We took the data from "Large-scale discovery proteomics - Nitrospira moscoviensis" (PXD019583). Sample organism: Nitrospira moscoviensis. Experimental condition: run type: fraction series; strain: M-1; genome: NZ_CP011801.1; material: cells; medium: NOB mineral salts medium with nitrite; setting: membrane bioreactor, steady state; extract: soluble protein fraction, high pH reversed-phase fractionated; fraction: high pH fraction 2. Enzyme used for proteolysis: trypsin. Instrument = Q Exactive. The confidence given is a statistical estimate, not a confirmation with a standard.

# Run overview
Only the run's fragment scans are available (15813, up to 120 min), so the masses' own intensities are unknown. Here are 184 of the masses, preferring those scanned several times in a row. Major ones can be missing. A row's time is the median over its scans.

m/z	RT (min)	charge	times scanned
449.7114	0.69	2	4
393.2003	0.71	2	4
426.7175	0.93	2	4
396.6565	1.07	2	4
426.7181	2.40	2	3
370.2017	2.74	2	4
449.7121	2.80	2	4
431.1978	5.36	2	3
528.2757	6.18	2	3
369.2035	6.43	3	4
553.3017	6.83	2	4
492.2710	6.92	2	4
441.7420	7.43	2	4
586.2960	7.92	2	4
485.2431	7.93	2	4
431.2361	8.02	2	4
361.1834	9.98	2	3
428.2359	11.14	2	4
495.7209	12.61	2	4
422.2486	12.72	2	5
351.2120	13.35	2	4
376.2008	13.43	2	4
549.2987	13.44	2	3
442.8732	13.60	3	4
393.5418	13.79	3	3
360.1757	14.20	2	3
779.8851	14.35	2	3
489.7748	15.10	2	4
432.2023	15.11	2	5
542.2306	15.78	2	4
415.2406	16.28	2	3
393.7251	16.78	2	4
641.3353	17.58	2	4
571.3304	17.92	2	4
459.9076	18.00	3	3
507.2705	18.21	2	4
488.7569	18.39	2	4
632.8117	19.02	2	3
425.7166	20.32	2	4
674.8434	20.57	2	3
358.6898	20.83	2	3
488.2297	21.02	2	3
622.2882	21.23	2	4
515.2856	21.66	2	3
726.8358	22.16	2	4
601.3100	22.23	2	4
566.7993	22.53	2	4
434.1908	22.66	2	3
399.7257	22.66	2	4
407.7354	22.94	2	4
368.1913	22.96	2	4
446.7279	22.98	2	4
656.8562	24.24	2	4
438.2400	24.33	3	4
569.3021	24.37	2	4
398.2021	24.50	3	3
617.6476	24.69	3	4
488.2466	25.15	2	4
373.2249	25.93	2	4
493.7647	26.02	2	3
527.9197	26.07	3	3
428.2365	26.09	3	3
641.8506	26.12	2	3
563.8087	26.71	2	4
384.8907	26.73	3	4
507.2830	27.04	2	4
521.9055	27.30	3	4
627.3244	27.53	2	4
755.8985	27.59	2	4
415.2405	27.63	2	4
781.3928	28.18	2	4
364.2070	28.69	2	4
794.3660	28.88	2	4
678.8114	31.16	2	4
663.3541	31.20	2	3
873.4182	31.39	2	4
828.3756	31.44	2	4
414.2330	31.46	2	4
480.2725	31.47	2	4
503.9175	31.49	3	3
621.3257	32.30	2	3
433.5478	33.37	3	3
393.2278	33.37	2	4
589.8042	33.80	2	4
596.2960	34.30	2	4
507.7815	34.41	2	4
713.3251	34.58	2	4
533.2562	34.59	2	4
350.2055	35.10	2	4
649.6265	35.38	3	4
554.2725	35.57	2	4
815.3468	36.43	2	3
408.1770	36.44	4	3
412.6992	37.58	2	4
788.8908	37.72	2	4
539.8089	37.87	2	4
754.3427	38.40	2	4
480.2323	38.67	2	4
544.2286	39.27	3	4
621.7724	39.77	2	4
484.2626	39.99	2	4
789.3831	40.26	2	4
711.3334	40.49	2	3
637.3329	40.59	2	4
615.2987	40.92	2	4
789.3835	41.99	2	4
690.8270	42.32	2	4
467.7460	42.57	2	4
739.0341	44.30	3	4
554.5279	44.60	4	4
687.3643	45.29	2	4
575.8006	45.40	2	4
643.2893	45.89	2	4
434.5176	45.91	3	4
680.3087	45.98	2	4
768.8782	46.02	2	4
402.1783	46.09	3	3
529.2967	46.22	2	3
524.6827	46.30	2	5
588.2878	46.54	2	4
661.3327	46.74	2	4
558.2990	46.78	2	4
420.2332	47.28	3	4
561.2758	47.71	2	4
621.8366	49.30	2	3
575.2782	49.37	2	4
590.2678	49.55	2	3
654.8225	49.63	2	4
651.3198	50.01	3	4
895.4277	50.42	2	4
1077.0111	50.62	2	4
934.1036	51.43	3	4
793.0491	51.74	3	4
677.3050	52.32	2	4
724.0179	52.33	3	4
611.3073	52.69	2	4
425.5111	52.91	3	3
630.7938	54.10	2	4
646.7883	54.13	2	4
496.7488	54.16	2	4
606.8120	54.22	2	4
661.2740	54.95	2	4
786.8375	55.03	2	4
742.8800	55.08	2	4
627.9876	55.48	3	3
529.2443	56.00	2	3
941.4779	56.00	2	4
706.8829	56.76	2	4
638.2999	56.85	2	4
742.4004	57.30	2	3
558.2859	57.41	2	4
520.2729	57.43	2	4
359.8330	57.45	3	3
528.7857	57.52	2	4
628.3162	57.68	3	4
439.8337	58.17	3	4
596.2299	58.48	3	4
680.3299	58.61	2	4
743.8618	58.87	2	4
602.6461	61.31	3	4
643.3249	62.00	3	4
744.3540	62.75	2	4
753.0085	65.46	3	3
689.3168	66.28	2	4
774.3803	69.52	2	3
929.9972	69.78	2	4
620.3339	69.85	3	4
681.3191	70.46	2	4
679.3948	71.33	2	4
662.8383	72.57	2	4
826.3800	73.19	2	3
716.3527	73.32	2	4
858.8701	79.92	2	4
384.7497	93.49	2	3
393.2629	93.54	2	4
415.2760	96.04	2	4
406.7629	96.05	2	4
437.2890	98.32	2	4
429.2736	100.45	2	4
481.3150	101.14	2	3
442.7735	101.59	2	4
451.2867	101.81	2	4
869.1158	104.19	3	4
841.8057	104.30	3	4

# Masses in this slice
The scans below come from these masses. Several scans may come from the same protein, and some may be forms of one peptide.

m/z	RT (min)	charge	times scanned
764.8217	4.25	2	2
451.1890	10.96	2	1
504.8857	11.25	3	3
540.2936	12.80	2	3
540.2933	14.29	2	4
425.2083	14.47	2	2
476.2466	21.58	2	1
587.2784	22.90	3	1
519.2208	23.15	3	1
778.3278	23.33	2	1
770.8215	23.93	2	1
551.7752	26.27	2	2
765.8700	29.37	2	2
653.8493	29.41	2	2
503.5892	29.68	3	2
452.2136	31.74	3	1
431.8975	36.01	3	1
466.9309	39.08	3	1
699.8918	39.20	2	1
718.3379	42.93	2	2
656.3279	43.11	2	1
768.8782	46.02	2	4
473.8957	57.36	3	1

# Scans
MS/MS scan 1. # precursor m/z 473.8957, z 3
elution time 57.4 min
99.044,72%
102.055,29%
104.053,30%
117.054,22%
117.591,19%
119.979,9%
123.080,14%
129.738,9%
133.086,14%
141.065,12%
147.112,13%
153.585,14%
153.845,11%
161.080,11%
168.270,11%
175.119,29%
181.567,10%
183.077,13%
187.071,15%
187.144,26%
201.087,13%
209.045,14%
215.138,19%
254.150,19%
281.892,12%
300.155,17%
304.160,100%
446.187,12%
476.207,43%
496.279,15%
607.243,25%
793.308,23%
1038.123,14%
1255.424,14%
ID: EAVITLGEMGDER
Assignment confidence: high, 99%
From: HEAT repeat domain-containing protein (NITMOv2_1179, A0A0K2G9J4)
Peak annotations:
  175.119 y1 +R
  304.160 y2 +E
  476.207 y4 +GD
  607.243 y5 +M
  793.308 y7 +GE
  201.087 b2 +EA
  300.155 b3 +V
  183.077 b2-H2O
  496.279 b5-H2O
  102.055 a1
  187.071 internal GE
  187.144 internal IT-CO
  215.138 internal IT
  104.053 imm(M)

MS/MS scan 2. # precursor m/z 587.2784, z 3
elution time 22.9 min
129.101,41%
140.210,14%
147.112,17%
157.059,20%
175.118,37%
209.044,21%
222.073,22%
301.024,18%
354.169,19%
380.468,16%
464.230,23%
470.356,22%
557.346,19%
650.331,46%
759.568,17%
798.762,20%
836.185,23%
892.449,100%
ID: unidentified

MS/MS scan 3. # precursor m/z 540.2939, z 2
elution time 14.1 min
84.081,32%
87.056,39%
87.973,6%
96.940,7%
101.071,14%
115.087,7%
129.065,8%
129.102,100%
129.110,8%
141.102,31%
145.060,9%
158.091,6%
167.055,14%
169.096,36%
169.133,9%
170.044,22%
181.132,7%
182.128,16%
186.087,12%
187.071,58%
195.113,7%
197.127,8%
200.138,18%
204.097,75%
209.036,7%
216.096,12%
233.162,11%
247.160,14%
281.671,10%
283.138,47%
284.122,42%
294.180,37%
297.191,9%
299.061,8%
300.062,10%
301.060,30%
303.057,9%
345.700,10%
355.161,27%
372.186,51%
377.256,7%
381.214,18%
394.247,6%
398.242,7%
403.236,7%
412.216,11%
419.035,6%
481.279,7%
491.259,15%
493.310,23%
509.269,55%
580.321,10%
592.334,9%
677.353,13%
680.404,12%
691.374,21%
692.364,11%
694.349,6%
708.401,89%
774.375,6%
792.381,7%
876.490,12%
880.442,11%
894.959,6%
ID: KAPPVSQPANA
Assignment confidence: high, 99%
From: HEAT repeat domain-containing protein (NITMOv2_1179, A0A0K2G9J4)
Peak annotations:
  204.097 y2 +NA
  372.186 y4 +PA
  880.442 y9
  200.138 b2 +KA
  297.191 b3 +P
  394.247 b4 +P
  493.310 b5 +V
  247.160 b5++
  708.401 b7 +SQ
  403.236 b8++ +P
  876.490 b9 +A
  186.087 y2-H2O
  187.071 y2-NH3
  355.161 y4-NH3
  182.128 b2-H2O
  281.671 b6-H2O++
  691.374 b7-NH3
  345.700 b7-H2O++
  680.404 a7
  283.138 internal PAN
  294.180 internal PPV
  381.214 internal PPVS
  412.216 internal PVSQ
  509.269 internal PPVSQ
  84.081 imm(K-NH3)
  87.056 imm(N)
  101.071 imm(Q)

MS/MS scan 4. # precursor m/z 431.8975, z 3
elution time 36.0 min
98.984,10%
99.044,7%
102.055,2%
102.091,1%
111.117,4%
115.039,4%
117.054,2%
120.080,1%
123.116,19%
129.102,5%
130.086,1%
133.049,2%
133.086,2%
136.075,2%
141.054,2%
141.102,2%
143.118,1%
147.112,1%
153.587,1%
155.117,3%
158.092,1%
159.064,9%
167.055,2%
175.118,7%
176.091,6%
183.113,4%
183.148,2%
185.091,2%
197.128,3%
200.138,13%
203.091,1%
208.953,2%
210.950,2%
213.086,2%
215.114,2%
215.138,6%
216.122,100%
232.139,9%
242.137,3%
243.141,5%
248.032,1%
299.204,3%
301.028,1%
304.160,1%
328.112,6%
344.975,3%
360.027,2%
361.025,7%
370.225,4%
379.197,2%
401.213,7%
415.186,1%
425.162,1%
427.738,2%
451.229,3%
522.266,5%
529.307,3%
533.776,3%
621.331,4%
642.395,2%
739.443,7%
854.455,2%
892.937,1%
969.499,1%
ID: NLPDDPLKPER
Assignment confidence: high, 99%
From: Uncharacterized protein (NITMOv2_1644, A0A088NA15)
Peak annotations:
  175.118 y1 +R
  304.160 y2 +E
  401.213 y3 +P
  529.307 y4 +K
  642.395 y5 +L
  739.443 y6 +P
  370.225 y6++
  427.738 y7++ +D
  969.499 y8 +D
  533.776 y9++ +P
  158.092 y1-NH3
  200.138 a2
  102.055 imm(E)

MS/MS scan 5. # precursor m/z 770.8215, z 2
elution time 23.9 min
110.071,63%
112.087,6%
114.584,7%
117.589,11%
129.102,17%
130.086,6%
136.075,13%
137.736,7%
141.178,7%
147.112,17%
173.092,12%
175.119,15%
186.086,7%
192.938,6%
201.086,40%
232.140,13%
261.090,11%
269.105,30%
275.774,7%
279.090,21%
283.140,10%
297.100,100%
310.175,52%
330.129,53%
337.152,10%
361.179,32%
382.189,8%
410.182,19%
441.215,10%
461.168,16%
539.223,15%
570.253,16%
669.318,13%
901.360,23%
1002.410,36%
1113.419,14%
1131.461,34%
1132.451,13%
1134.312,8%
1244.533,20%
ID: (+27.99)-MHLETGGSSHDEGR
Assignment confidence: medium, 80%
Lower-ranked matches: something unlisted - very low, 20%
From: Uncharacterized protein (NITMOv2_1768, A0A0K2GB67), if the peptide is right
Peak annotations:
  175.119 y1 +R
  232.140 y2 +G
  361.179 y3 +E
  901.360 y9
  1002.410 y10 +T
  1131.461 y11 +E
  1244.533 y12 +L
  297.100 b2 +(+27.99)-MH
  410.182 b3 +L
  539.223 b4 +E
  279.090 b2-H2O
  269.105 a2
  382.189 a3
  110.071 imm(H)
  112.087 imm(R-NH3)

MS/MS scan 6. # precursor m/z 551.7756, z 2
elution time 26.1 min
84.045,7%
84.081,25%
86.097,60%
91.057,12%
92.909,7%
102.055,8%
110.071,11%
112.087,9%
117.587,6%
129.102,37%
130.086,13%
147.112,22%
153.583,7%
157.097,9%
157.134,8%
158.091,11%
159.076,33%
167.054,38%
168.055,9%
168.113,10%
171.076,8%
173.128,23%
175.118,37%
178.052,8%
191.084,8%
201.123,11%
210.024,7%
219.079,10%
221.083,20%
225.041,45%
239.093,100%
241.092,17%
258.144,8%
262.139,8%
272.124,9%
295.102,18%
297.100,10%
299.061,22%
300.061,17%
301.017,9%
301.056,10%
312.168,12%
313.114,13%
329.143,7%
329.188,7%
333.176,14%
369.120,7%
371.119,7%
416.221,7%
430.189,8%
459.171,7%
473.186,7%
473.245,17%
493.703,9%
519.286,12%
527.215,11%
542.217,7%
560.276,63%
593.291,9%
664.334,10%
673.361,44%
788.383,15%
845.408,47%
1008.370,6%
ID: TGVGDISGSPGR
Assignment confidence: high, 99%
From: Uncharacterized protein (NITMOv2_1768, A0A0K2GB67)
Peak annotations:
  175.118 y1 +R
  329.188 y3 +PG
  416.221 y4 +S
  473.245 y5 +G
  560.276 y6 +S
  673.361 y7 +I
  788.383 y8 +D
  845.408 y9 +G
  159.076 b2 +TG
  258.144 b3 +V
  430.189 b5 +GD
  158.091 y1-NH3
  312.168 y3-NH3
  272.124 y6-NH3++
  329.143 internal GVGD
  86.097 imm(L/I)
  112.087 imm(R-NH3)

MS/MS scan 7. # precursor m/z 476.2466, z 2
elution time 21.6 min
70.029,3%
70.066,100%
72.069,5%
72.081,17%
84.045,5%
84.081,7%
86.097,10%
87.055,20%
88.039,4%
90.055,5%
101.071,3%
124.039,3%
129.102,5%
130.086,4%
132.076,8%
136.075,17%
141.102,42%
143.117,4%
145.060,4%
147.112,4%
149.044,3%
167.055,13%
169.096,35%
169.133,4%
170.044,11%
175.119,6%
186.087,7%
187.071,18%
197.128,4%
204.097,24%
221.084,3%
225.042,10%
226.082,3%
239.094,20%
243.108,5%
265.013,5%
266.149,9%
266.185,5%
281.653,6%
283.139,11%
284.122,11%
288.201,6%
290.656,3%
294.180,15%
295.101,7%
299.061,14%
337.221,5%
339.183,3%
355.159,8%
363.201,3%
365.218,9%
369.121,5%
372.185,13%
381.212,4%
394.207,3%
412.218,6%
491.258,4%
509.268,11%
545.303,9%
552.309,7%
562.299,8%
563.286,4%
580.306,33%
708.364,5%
Compared with scan 3, this peptide measures about 128.09 Da lighter. Shared peaks include that scan's y2 and y4. Moved by the same mass: that scan's b3 to 169.096 (b2 here), b4 to 266.149 (b3 here), b5 to 365.218 (b4 here), b7 to 580.306 (b6 here).
ID: APPVSQPANA
Assignment confidence: high, 99%
From: HEAT repeat domain-containing protein (NITMOv2_1179, A0A0K2G9J4)
Peak annotations:
  90.055 y1 +A
  204.097 y2 +N
  372.185 y4 +PA
  169.096 b2 +AP
  266.149 b3 +P
  365.218 b4 +V
  580.306 b6 +SQ
  186.087 y2-H2O
  187.071 y2-NH3
  355.159 y4-NH3
  562.299 b6-H2O
  141.102 a2
  337.221 a4
  552.309 a6
  169.133 internal PV-CO
  197.128 internal PV
  283.139 internal PAN
  294.180 internal PPV
  381.212 internal PPVS
  412.218 internal PVSQ
  509.268 internal PPVSQ
  70.066 imm(P)
  72.081 imm(V)
  84.045 imm(Q-NH3)
  87.055 imm(N)
  101.071 imm(Q)

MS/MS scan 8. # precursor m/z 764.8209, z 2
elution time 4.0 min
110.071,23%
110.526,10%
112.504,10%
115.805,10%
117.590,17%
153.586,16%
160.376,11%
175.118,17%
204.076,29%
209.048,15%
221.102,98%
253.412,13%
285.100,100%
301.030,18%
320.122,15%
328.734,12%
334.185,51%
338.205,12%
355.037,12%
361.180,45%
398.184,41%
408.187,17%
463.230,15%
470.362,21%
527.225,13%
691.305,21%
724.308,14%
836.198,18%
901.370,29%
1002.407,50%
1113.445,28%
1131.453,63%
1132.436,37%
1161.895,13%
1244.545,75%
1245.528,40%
ID: M(+15.99)HLETGGSSHDEGR
Assignment confidence: high, 99%
From: Uncharacterized protein (NITMOv2_1768, A0A0K2GB67)
Peak annotations:
  175.118 y1 +R
  361.180 y3 +EG
  901.370 y9
  1131.453 y11 +ET
  1244.545 y12 +L
  691.305 y13++ +H
  285.100 b2 +M(+15.99)H
  398.184 b3 +L
  527.225 b4 +E
  1113.445 y11-H2O
  221.102 b2-CH4SO
  334.185 b3-CH4SO
  463.230 b4-CH4SO
  724.308 b7-H2O
  110.071 imm(H)

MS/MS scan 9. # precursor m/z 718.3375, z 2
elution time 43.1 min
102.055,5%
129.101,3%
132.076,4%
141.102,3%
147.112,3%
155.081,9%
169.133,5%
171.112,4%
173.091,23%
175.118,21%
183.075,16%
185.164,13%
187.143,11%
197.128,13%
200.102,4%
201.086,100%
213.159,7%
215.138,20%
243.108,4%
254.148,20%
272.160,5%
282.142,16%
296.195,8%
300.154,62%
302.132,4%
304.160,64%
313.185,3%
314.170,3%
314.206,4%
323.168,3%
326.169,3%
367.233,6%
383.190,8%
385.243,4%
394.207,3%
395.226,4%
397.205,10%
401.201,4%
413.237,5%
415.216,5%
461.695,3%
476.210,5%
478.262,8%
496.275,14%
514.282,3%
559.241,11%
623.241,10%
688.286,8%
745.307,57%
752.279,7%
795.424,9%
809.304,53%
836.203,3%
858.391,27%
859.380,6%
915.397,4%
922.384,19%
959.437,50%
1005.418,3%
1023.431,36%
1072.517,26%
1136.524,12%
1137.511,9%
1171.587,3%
Compared with scan 1, the neutral mass is about 16.00 Da heavier. Recurring here: scan 1's b2, b3, y1, y2 and y4. Shifted by that mass: that scan's y5 to 623.241, y7 to 809.304.
ID: EAVITLGEM(+15.99)GDER
Assignment confidence: high, 99%
From: HEAT repeat domain-containing protein (NITMOv2_1179, A0A0K2G9J4)
Peak annotations:
  175.118 y1 +R
  304.160 y2 +E
  476.210 y4 +GD
  623.241 y5 +M(+15.99)
  752.279 y6 +E
  809.304 y7 +G
  922.384 y8 +L
  461.695 y8++
  1023.431 y9 +T
  1136.524 y10 +I
  201.086 b2 +EA
  300.154 b3 +V
  413.237 b4 +I
  514.282 b5 +T
  559.241 y5-CH4SO
  688.286 y6-CH4SO
  745.307 y7-CH4SO
  858.391 y8-CH4SO
  959.437 y9-CH4SO
  1005.418 y9-H2O
  1072.517 y10-CH4SO
  1171.587 y11-CH4SO
  183.075 b2-H2O
  282.142 b3-H2O
  395.226 b4-H2O
  496.275 b5-H2O
  795.424 b8-H2O
  102.055 a1
  173.091 a2
  272.160 a3
  385.243 a4
  171.112 internal AV
  185.164 internal VI-CO
  187.143 internal IT-CO
  197.128 internal IT-H2O
  213.159 internal VI
  215.138 internal IT
  296.195 internal VIT-H2O
  314.206 internal VIT
  401.201 internal TLGE

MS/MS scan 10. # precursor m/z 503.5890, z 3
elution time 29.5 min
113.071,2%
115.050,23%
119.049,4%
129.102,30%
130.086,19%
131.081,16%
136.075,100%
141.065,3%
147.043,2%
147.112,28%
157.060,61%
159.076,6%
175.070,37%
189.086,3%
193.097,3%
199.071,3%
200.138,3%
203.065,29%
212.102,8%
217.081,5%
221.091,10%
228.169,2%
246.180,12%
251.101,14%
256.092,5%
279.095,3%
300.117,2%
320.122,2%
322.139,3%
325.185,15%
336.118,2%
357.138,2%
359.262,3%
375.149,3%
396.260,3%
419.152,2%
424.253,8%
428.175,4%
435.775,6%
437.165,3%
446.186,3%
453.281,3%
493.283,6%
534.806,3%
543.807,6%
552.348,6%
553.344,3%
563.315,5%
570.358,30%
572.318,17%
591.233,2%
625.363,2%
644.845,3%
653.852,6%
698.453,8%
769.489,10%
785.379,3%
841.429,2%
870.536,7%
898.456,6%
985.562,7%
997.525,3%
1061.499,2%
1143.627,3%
ID: SDYGTDTAKPNLVK
Assignment confidence: high, 99%
From: Uncharacterized protein (NITMOv2_1768, A0A0K2GB67)
Peak annotations:
  147.112 y1 +K
  246.180 y2 +V
  359.262 y3 +L
  570.358 y5 +PN
  698.453 y6 +K
  769.489 y7 +A
  870.536 y8 +T
  435.775 y8++
  985.562 y9 +D
  493.283 y9++
  543.807 y10++ +T
  1143.627 y11 +G
  572.318 y11++
  653.852 y12++ +Y
  203.065 b2 +SD
  129.102 y1-H2O
  130.086 y1-NH3
  228.169 y2-H2O
  534.806 y10-H2O++
  563.315 y11-H2O++
  644.845 y12-H2O++
  175.070 a2
  131.081 internal GT-CO
  141.065 internal GT-H2O
  159.076 internal GT
  189.086 internal TD-CO
  193.097 internal YG-CO
  199.071 internal TD-H2O
  200.138 internal AK
  212.102 internal PN
  217.081 internal TD
  221.091 internal YG
  251.101 internal DY-CO
  279.095 internal DY
  322.139 internal YGT
  325.185 internal PNL
  336.118 internal DYG
  375.149 internal GTDT
  424.253 internal PNLV
  437.165 internal DYGT
  453.281 internal KPNL
  136.075 imm(Y)

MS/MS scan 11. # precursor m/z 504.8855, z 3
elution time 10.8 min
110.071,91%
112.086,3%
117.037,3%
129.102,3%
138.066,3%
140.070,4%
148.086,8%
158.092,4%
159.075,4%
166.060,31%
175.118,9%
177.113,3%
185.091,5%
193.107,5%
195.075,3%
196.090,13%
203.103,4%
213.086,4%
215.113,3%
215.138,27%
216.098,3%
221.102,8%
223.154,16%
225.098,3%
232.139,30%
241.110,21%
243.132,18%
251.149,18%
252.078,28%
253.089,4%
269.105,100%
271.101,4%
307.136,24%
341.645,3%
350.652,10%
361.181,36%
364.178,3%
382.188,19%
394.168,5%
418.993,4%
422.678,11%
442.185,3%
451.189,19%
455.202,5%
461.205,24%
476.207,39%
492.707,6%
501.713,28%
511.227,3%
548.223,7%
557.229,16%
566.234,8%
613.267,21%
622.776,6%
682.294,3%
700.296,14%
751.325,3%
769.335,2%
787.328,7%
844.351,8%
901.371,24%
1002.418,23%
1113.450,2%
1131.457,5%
Against scan 8, the neutral mass is about 15.99 Da lighter. The peaks in common include that scan's y1, y3, y9 and y11. Moved by the same mass: that scan's b2 to 269.105, b3 to 382.188, b4 to 511.227.
ID: MHLETGGSSHDEGR
Assignment confidence: high, 99%
From: Uncharacterized protein (NITMOv2_1768, A0A0K2GB67)
Peak annotations:
  175.118 y1 +R
  232.139 y2 +G
  361.181 y3 +E
  476.207 y4 +D
  613.267 y5 +H
  307.136 y5++
  700.296 y6 +S
  350.652 y6++
  787.328 y7 +S
  394.168 y7++
  844.351 y8 +G
  422.678 y8++
  901.371 y9 +G
  451.189 y9++
  1002.418 y10 +T
  501.713 y10++
  1131.457 y11 +E
  566.234 y11++
  622.776 y12++ +L
  461.205 y13+++ +H
  269.105 b2 +MH
  382.188 b3 +L
  511.227 b4 +E
  158.092 y1-NH3
  215.113 y2-NH3
  341.645 y6-H2O++
  442.185 y9-H2O++
  492.707 y10-H2O++
  1113.450 y11-H2O
  557.229 y11-H2O++
  364.178 b3-H2O
  241.110 a2
  159.075 internal TG
  215.138 internal LE-CO
  216.098 internal TGG
  223.154 internal HL-CO
  225.098 internal SH
  243.132 internal LE
  251.149 internal HL
  110.071 imm(H)
  112.086 imm(R-NH3)

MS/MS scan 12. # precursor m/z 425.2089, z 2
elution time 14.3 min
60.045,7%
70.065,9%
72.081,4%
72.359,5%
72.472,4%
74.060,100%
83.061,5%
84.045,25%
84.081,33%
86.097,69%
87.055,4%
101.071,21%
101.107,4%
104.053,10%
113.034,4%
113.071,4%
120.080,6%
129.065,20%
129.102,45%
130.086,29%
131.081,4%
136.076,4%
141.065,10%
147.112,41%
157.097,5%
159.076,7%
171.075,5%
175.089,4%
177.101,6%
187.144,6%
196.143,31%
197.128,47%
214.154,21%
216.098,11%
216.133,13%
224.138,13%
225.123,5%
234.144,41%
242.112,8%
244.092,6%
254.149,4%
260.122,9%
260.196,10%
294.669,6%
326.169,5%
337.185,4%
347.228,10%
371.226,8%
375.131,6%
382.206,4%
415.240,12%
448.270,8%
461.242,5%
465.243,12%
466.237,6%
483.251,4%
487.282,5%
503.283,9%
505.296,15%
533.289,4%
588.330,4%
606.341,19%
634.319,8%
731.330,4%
ID: TNMDQLK
Assignment confidence: fairly high, 95%
From: Uncharacterized protein (NITMOv2_1768, A0A0K2GB67)
Peak annotations:
  147.112 y1 +K
  260.196 y2 +L
  503.283 y4 +DQ
  634.319 y5 +M
  216.098 b2 +TN
  129.102 y1-H2O
  130.086 y1-NH3
  371.226 y3-NH3
  731.330 y6-NH3
  74.060 a1
  375.131 internal MDQ
  84.045 imm(Q-NH3)
  84.081 imm(K-NH3)
  86.097 imm(L/I)
  87.055 imm(N)
  101.071 imm(Q)
  101.107 imm(K)
  104.053 imm(M)

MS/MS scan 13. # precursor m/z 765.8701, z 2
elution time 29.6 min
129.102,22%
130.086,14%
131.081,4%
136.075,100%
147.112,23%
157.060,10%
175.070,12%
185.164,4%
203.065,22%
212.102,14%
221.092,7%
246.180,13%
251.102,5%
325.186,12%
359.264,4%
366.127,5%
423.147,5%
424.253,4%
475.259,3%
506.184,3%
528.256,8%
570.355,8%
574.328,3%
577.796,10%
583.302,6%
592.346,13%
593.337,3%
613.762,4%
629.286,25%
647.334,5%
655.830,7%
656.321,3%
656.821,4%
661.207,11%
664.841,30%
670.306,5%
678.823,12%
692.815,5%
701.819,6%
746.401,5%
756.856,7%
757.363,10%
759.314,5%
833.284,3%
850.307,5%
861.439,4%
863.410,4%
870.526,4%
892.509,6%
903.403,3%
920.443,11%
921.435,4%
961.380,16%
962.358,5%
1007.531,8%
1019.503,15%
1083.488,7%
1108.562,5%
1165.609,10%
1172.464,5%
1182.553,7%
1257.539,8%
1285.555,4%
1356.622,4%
Against scan 10, this peptide measures about 21.98 Da heavier. Shared peaks include scan 10's b2, y1, y2, y3, y5 and y8. Shifted by that mass, divided by the ion's charge: scan 10's y9 to 1007.531, y11 to 1165.609, y11++ to 583.302, y12++ to 664.841.
ID: SDYGTDTAKPNLVK with a sodium ion in place of a proton (+21.982 Da); the site is not settled
Assignment confidence: fairly high, 90%
From: Uncharacterized protein (NITMOv2_1768, A0A0K2GB67)
Peak annotations:
  147.112 y1 +K
  246.180 y2 +V
  359.264 y3 +L
  570.355 y5 +PN
  870.526 y8 +TAK
  1007.531 y9 +D(+21.98)
  1165.609 y11 +GT
  583.302 y11++
  664.841 y12++ +Y
  203.065 b2 +SD
  366.127 b3 +Y
  423.147 b4 +G
  661.207 b6 +TD(+21.98)
  833.284 b8 +TA
  961.380 b9 +K
  1172.464 b11 +PN
  1285.555 b12 +L
  692.815 b13++ +V
  129.102 y1-H2O
  130.086 y1-NH3
  655.830 y12-H2O++
  656.321 y12-NH3++
  506.184 b5-H2O
  175.070 a2
  756.856 prec-H2O++
  757.363 prec-NH3++
  212.102 internal PN
  221.092 internal YG
  325.186 internal PNL
  424.253 internal PNLV
  136.075 imm(Y)
  656.821 y12-NH3++ M+1

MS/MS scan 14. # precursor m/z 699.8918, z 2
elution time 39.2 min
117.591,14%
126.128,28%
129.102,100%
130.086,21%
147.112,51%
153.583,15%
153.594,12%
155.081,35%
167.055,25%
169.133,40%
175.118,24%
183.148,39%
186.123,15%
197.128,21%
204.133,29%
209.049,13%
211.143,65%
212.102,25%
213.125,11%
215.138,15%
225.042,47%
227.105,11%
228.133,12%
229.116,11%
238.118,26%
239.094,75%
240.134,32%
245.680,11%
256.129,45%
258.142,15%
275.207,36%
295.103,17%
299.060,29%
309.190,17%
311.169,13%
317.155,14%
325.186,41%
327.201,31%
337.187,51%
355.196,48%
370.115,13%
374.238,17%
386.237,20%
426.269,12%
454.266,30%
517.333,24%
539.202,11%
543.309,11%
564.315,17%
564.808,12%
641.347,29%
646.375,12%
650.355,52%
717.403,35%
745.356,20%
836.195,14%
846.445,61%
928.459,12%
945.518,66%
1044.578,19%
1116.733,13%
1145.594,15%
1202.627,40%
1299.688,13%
ID: VPGTVVEAELEKK
Assignment confidence: high, 99%
From: PepSY domain-containing protein (NITMOv2_3764, A0A0K2GGR9)
Peak annotations:
  147.112 y1 +K
  275.207 y2 +K
  517.333 y4 +LE
  646.375 y5 +E
  717.403 y6 +A
  846.445 y7 +E
  945.518 y8 +V
  1044.578 y9 +V
  1299.688 y12 +PGT
  650.355 y12++
  197.128 b2 +VP
  355.196 b4 +GT
  454.266 b5 +V
  129.102 y1-H2O
  130.086 y1-NH3
  386.237 y3-H2O
  564.315 y10-H2O++
  564.808 y10-NH3++
  641.347 y12-H2O++
  337.187 b4-H2O
  169.133 a2
  327.201 a4
  426.269 a5
  238.118 internal PGT-H2O
  240.134 internal GTV-H2O
  256.129 internal PGT
  258.142 internal GTV

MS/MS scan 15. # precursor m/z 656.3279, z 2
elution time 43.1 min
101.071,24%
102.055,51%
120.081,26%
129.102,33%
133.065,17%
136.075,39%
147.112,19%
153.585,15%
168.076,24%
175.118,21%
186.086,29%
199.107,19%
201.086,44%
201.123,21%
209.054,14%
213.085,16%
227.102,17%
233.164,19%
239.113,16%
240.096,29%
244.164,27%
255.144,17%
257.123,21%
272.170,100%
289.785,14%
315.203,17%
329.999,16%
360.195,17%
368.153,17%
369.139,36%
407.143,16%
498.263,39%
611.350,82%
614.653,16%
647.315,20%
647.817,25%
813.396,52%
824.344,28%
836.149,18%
ID: QGAEISDLPEPR
Assignment confidence: high, 99%
From: FemAB-related protein, PEP-CTERM system-associated (NITMOv2_3398, A0A0K2GFP8)
Peak annotations:
  175.118 y1 +R
  272.170 y2 +P
  498.263 y4 +PE
  611.350 y5 +L
  813.396 y7 +SD
  186.086 b2 +QG
  257.123 b3 +A
  255.144 y2-NH3
  168.076 b2-H2O
  239.113 b3-H2O
  240.096 b3-NH3
  368.153 b4-H2O
  369.139 b4-NH3
  101.071 a1
  647.315 prec-H2O++
  647.817 prec-NH3++
  199.107 internal PE-CO
  201.086 internal AE
  201.123 internal IS
  227.102 internal PE
  102.055 imm(E)

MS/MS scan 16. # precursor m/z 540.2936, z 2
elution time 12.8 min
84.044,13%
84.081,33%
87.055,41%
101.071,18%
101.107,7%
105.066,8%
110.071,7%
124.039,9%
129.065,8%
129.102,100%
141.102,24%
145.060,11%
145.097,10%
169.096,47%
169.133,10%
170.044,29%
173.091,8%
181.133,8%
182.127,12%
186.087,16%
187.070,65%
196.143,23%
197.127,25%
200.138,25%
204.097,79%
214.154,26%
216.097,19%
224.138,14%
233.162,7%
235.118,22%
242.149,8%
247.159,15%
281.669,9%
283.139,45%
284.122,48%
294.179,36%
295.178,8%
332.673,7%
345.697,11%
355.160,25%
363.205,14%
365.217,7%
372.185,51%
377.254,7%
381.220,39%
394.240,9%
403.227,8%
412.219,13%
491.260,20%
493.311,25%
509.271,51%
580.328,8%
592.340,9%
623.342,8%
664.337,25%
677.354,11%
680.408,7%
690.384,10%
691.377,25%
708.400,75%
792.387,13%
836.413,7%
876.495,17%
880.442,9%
Same precursor as scan 3. Recurring here: that scan's b5, b5++, b7, b8++, b9, y2, y4 and y9.
ID: KAPPVSQPANA
Assignment confidence: high, 99%
From: HEAT repeat domain-containing protein (NITMOv2_1179, A0A0K2G9J4)
Peak annotations:
  204.097 y2 +NA
  372.185 y4 +PA
  880.442 y9
  200.138 b2 +KA
  394.240 b4 +PP
  493.311 b5 +V
  247.159 b5++
  708.400 b7 +SQ
  403.227 b8++ +P
  876.495 b9 +A
  186.087 y2-H2O
  187.070 y2-NH3
  355.160 y4-NH3
  182.127 b2-H2O
  281.669 b6-H2O++
  690.384 b7-H2O
  691.377 b7-NH3
  345.697 b7-H2O++
  101.107 a1
  680.408 a7
  283.139 internal PAN
  294.179 internal PPV
  365.217 internal APPV
  412.219 internal PVSQ
  509.271 internal PPVSQ
  84.044 imm(Q-NH3)
  84.081 imm(K-NH3)
  87.055 imm(N)
  101.071 imm(Q)

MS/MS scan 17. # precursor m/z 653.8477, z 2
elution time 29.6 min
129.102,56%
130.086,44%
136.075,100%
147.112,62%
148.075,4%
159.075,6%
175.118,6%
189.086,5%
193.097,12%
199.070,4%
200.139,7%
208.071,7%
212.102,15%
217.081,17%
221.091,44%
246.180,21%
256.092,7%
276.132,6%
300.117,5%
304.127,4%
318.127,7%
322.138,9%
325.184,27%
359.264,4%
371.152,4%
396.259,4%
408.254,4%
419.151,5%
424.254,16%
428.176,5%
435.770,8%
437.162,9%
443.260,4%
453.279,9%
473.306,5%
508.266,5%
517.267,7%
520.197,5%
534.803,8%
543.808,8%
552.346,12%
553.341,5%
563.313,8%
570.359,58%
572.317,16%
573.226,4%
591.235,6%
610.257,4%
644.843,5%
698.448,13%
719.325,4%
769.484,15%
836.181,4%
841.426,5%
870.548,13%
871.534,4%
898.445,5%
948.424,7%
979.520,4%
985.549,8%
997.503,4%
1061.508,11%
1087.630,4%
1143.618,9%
Against scan 10, the neutral mass is about 202.06 Da lighter. Recurring here: that scan's y6, y7, y8, y8++, y9, y10++, y11 and y11++.
ID: YGTDTAKPNLVK
Assignment confidence: high, 99%
From: Uncharacterized protein (NITMOv2_1768, A0A0K2GB67)
Peak annotations:
  147.112 y1 +K
  246.180 y2 +V
  359.264 y3 +L
  473.306 y4 +N
  570.359 y5 +P
  698.448 y6 +K
  769.484 y7 +A
  870.548 y8 +T
  435.770 y8++
  985.549 y9 +D
  543.808 y10++ +T
  1143.618 y11 +G
  572.317 y11++
  221.091 b2 +YG
  322.138 b3 +T
  437.162 b4 +D
  948.424 b9
  1061.508 b10 +L
  129.102 y1-H2O
  130.086 y1-NH3
  553.341 y5-NH3
  534.803 y10-H2O++
  563.313 y11-H2O++
  304.127 b3-H2O
  419.151 b4-H2O
  520.197 b5-H2O
  591.235 b6-H2O
  719.325 b7-H2O
  193.097 a2
  644.843 prec-H2O++
  159.075 internal GT
  189.086 internal TD-CO
  199.070 internal TD-H2O
  200.139 internal AK
  212.102 internal PN
  217.081 internal TD
  300.117 internal TDT-H2O
  318.127 internal TDT
  325.184 internal PNL
  424.254 internal PNLV
  453.279 internal KPNL
  136.075 imm(Y)

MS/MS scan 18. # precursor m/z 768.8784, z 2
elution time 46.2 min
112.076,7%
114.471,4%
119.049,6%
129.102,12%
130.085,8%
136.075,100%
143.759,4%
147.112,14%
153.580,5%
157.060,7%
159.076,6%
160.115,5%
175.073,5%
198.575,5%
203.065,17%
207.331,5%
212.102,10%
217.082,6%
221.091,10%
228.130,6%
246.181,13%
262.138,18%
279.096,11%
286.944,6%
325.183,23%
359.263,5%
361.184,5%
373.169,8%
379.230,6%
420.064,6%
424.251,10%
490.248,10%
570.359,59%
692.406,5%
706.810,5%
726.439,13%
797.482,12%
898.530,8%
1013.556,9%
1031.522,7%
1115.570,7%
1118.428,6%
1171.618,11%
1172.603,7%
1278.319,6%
Relative to scan 10, this peptide measures about 28.00 Da heavier. Recurring here: scan 10's b2, y1, y2, y3 and y5. Shifted by that mass: that scan's y6 to 726.439, y7 to 797.482, y8 to 898.530, y9 to 1013.556, y11 to 1171.618.
ID: SDYGTDTAK(+27.99)PNLVK
Assignment confidence: fairly high, 90%
From: Uncharacterized protein (NITMOv2_1768, A0A0K2GB67)
Peak annotations:
  147.112 y1 +K
  246.181 y2 +V
  359.263 y3 +L
  570.359 y5 +PN
  726.439 y6 +K(+27.99)
  797.482 y7 +A
  898.530 y8 +T
  1013.556 y9 +D
  1171.618 y11 +GT
  203.065 b2 +SD
  129.102 y1-H2O
  130.085 y1-NH3
  175.073 a2
  159.076 internal GT
  212.102 internal PN
  217.082 internal TD
  221.091 internal YG
  279.096 internal DY
  325.183 internal AK(+27.99)P
  424.251 internal PNLV
  136.075 imm(Y)

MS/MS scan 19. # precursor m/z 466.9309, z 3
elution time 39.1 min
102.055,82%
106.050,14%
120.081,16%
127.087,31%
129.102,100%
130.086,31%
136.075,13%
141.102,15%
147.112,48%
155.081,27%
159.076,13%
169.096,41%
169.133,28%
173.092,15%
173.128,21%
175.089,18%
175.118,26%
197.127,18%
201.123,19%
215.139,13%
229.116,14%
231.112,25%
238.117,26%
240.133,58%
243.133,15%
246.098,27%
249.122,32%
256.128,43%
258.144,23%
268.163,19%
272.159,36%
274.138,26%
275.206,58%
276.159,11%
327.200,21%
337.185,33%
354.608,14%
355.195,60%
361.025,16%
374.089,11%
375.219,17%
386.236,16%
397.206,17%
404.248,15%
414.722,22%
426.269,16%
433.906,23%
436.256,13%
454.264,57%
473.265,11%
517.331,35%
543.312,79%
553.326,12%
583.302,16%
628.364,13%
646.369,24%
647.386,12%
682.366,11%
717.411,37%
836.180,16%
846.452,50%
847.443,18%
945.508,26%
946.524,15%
Same neutral mass as scan 14, in a different charge state and at about the same time. Recurring here: that scan's b4, b5, y1, y2, y4, y5, y6 and y7.
ID: VPGTVVEAELEKK
Assignment confidence: high, 98%
From: PepSY domain-containing protein (NITMOv2_3764, A0A0K2GGR9)
Peak annotations:
  147.112 y1 +K
  275.206 y2 +K
  404.248 y3 +E
  517.331 y4 +L
  646.369 y5 +E
  717.411 y6 +A
  846.452 y7 +E
  473.265 y8++ +V
  433.906 y12+++
  197.127 b2 +VP
  355.195 b4 +GT
  454.264 b5 +V
  553.326 b6 +V
  682.366 b7 +E
  129.102 y1-H2O
  130.086 y1-NH3
  386.236 y3-H2O
  628.364 y5-H2O
  414.722 y7-H2O++
  337.185 b4-H2O
  436.256 b5-H2O
  169.133 a2
  327.200 a4
  426.269 a5
  238.117 internal PGT-H2O
  240.133 internal GTV-H2O
  256.128 internal PGT
  258.144 internal GTV
  583.302 internal PGTVVE
  102.055 imm(E)

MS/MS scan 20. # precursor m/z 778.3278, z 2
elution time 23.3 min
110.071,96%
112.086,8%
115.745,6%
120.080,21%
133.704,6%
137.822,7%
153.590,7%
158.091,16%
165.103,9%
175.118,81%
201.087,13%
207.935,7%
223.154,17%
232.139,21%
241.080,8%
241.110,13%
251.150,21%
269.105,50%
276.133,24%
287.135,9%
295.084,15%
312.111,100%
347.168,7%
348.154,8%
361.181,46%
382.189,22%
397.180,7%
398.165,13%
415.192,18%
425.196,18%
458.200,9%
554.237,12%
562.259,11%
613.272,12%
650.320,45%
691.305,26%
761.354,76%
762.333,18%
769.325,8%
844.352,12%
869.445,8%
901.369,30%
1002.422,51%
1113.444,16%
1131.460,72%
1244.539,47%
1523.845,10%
Compared with scan 11, the neutral mass is about 43.01 Da heavier. Recurring here: scan 11's y1, y2, y3, y5, y8, y9, y10 and y11. Moved by the same mass: scan 11's b2 to 312.111, b3 to 425.196, b4 to 554.237.
ID: (+43.01)-MHLETGGSSHDEGR
Assignment confidence: fairly high, 90%
From: Uncharacterized protein (NITMOv2_1768, A0A0K2GB67)
Peak annotations:
  175.118 y1 +R
  232.139 y2 +G
  361.181 y3 +E
  613.272 y5 +HD
  844.352 y8 +GSS
  901.369 y9 +G
  1002.422 y10 +T
  1131.460 y11 +E
  1244.539 y12 +L
  691.305 y13++ +H
  312.111 b2 +(+43.01)-MH
  425.196 b3 +L
  554.237 b4 +E
  769.325 b7 +TGG
  158.091 y1-NH3
  458.200 y4-H2O
  1113.444 y11-H2O
  223.154 internal HL-CO
  251.150 internal HL
  110.071 imm(H)
  112.086 imm(R-NH3)

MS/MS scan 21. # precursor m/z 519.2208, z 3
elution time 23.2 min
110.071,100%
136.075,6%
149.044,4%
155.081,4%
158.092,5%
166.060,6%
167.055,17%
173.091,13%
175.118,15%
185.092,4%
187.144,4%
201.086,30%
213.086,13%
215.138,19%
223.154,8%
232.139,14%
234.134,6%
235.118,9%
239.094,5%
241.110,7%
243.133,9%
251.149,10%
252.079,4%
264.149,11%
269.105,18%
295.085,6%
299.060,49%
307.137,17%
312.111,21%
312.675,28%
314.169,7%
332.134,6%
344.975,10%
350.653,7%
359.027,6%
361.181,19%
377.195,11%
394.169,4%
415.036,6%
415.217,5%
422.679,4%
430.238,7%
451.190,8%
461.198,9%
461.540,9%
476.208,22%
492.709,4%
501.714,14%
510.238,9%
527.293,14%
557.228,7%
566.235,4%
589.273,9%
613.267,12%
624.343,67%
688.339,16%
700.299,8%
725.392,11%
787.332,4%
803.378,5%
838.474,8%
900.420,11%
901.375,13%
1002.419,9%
The same neutral mass as scan 20, in a different charge state and at about the same time. The peaks in common include that scan's b2, y1, y2, y3, y5, y9 and y10.
ID: (+43.01)-MHLETGGSSHDEGR
Assignment confidence: fairly high, 85%
Lower-ranked matches: something unlisted - very low, 15%
From: Uncharacterized protein (NITMOv2_1768, A0A0K2GB67)
Peak annotations:
  175.118 y1 +R
  232.139 y2 +G
  361.181 y3 +E
  476.208 y4 +D
  613.267 y5 +H
  307.137 y5++
  700.299 y6 +S
  350.653 y6++
  787.332 y7 +S
  394.169 y7++
  422.679 y8++ +G
  901.375 y9 +G
  451.190 y9++
  1002.419 y10 +T
  501.714 y10++
  566.235 y11++ +E
  312.111 b2 +(+43.01)-MH
  158.092 y1-NH3
  492.709 y10-H2O++
  557.228 y11-H2O++
  110.071 imm(H)

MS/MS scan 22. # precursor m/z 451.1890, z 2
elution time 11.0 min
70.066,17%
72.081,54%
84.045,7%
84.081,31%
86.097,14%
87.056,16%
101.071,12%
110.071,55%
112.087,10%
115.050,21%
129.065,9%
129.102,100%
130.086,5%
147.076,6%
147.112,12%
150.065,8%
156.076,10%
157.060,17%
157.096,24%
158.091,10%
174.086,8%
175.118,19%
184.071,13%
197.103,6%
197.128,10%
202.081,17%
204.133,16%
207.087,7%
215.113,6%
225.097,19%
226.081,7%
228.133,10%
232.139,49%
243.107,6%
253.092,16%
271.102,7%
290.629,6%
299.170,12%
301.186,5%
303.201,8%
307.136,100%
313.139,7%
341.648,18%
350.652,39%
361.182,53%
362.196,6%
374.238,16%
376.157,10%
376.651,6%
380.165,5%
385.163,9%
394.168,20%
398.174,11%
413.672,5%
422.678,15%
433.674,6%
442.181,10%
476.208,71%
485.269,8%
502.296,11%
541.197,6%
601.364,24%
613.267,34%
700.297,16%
Relative to scan 11, the neutral mass is about 611.27 Da lighter. Recurring here: scan 11's y3, y4, y5, y5++, y6, y6++, y7++ and y8++.
ID: GGSSHDEGR
Assignment confidence: high, 99%
From: Uncharacterized protein (NITMOv2_1768, A0A0K2GB67)
Peak annotations:
  175.118 y1 +R
  232.139 y2 +G
  361.182 y3 +E
  476.208 y4 +D
  613.267 y5 +H
  307.136 y5++
  700.297 y6 +S
  350.652 y6++
  394.168 y7++ +S
  422.678 y8++ +G
  115.050 b2 +GG
  202.081 b3 +S
  541.197 b6 +SHD
  271.102 b6++
  158.091 y1-NH3
  215.113 y2-NH3
  341.648 y6-H2O++
  385.163 y7-H2O++
  413.672 y8-H2O++
  184.071 b3-H2O
  87.056 a2
  174.086 a3
  442.181 prec-H2O++
  197.103 internal SH-CO
  207.087 internal SH-H2O
  225.097 internal SH
  253.092 internal HD
  84.045 imm(E-H2O)
  110.071 imm(H)
  112.087 imm(R-NH3)

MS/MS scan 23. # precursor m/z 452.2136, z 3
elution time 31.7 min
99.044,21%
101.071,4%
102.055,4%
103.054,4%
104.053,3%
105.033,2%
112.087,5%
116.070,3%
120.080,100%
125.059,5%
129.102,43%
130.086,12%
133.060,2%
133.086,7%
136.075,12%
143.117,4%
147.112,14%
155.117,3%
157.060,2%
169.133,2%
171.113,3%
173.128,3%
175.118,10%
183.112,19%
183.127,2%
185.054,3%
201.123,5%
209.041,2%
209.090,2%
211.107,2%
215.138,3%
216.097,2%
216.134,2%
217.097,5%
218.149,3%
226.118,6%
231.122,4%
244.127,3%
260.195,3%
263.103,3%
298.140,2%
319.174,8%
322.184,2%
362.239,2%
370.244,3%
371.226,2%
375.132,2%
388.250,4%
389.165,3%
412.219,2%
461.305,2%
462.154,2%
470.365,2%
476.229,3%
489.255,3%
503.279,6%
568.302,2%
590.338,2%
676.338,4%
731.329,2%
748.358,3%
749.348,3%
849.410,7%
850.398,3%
Against scan 12, the neutral mass is about 505.22 Da heavier. Shared peaks include that scan's y1, y2 and y4.
ID: FDDKTNMDQLK
Assignment confidence: high, 99%
From: Uncharacterized protein (NITMOv2_1768, A0A0K2GB67)
Peak annotations:
  147.112 y1 +K
  260.195 y2 +L
  388.250 y3 +Q
  503.279 y4 +D
  748.358 y6 +NM
  849.410 y7 +T
  489.255 y8++ +K
  263.103 b2 +FD
  129.102 y1-H2O
  130.086 y1-NH3
  370.244 y3-H2O
  371.226 y3-NH3
  731.329 y6-NH3
  375.132 internal MDQ
  101.071 imm(Q)
  104.053 imm(M)
  120.080 imm(F)

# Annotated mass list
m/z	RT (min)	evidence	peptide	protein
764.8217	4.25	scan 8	M(+15.99)HLETGGSSHDEGR	Uncharacterized protein (A0A0K2GB67)
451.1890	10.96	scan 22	GGSSHDEGR	Uncharacterized protein (A0A0K2GB67)
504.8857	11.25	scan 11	MHLETGGSSHDEGR	Uncharacterized protein (A0A0K2GB67)
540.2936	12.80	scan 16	KAPPVSQPANA	HEAT repeat domain-containing protein (A0A0K2G9J4)
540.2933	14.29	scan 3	KAPPVSQPANA	HEAT repeat domain-containing protein (A0A0K2G9J4)
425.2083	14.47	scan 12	TNMDQLK	Uncharacterized protein (A0A0K2GB67)
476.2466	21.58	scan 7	APPVSQPANA	HEAT repeat domain-containing protein (A0A0K2G9J4)
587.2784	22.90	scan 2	no label	-
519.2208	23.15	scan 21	(+43.01)-MHLETGGSSHDEGR	Uncharacterized protein (A0A0K2GB67)
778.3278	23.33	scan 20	(+43.01)-MHLETGGSSHDEGR	Uncharacterized protein (A0A0K2GB67)
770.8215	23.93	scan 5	(+27.99)-MHLETGGSSHDEGR (uncertain)	Uncharacterized protein (A0A0K2GB67), if the peptide is right
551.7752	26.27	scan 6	TGVGDISGSPGR	Uncharacterized protein (A0A0K2GB67)
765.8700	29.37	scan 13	SDYGTDTAKPNLVK with a sodium ion in place of a proton (+21.982 Da); the site is not settled	Uncharacterized protein (A0A0K2GB67)
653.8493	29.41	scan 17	YGTDTAKPNLVK	Uncharacterized protein (A0A0K2GB67)
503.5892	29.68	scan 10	SDYGTDTAKPNLVK	Uncharacterized protein (A0A0K2GB67)
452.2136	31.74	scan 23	FDDKTNMDQLK	Uncharacterized protein (A0A0K2GB67)
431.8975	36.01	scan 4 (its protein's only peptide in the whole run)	NLPDDPLKPER	Uncharacterized protein (A0A088NA15) (rests on one peptide)
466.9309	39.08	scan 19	VPGTVVEAELEKK	PepSY domain-containing protein (A0A0K2GGR9)
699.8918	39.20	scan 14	VPGTVVEAELEKK	PepSY domain-containing protein (A0A0K2GGR9)
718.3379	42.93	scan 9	EAVITLGEM(+15.99)GDER	HEAT repeat domain-containing protein (A0A0K2G9J4)
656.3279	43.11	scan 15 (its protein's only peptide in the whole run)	QGAEISDLPEPR	FemAB-related protein, PEP-CTERM system-associated (A0A0K2GFP8) (rests on one peptide)
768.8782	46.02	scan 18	SDYGTDTAK(+27.99)PNLVK	Uncharacterized protein (A0A0K2GB67)
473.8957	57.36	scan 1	EAVITLGEMGDER	HEAT repeat domain-containing protein (A0A0K2G9J4)

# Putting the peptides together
- Scans 1, 3, 7, 9 and 16: 3 peptides of HEAT repeat domain-containing protein (NITMOv2_1179, A0A0K2G9J4). These scans cover residues 74-86 and 264-274 of its 274 residues.
- Scans 6, 8, 10, 11, 12, 13, 17, 18, 20, 21, 22 and 23: 7 peptides of Uncharacterized protein (NITMOv2_1768, A0A0K2GB67). These scans cover residues 39-50, 83-96, 109-119 and 232-245 of its 248 residues. Scan 5 may belong here too.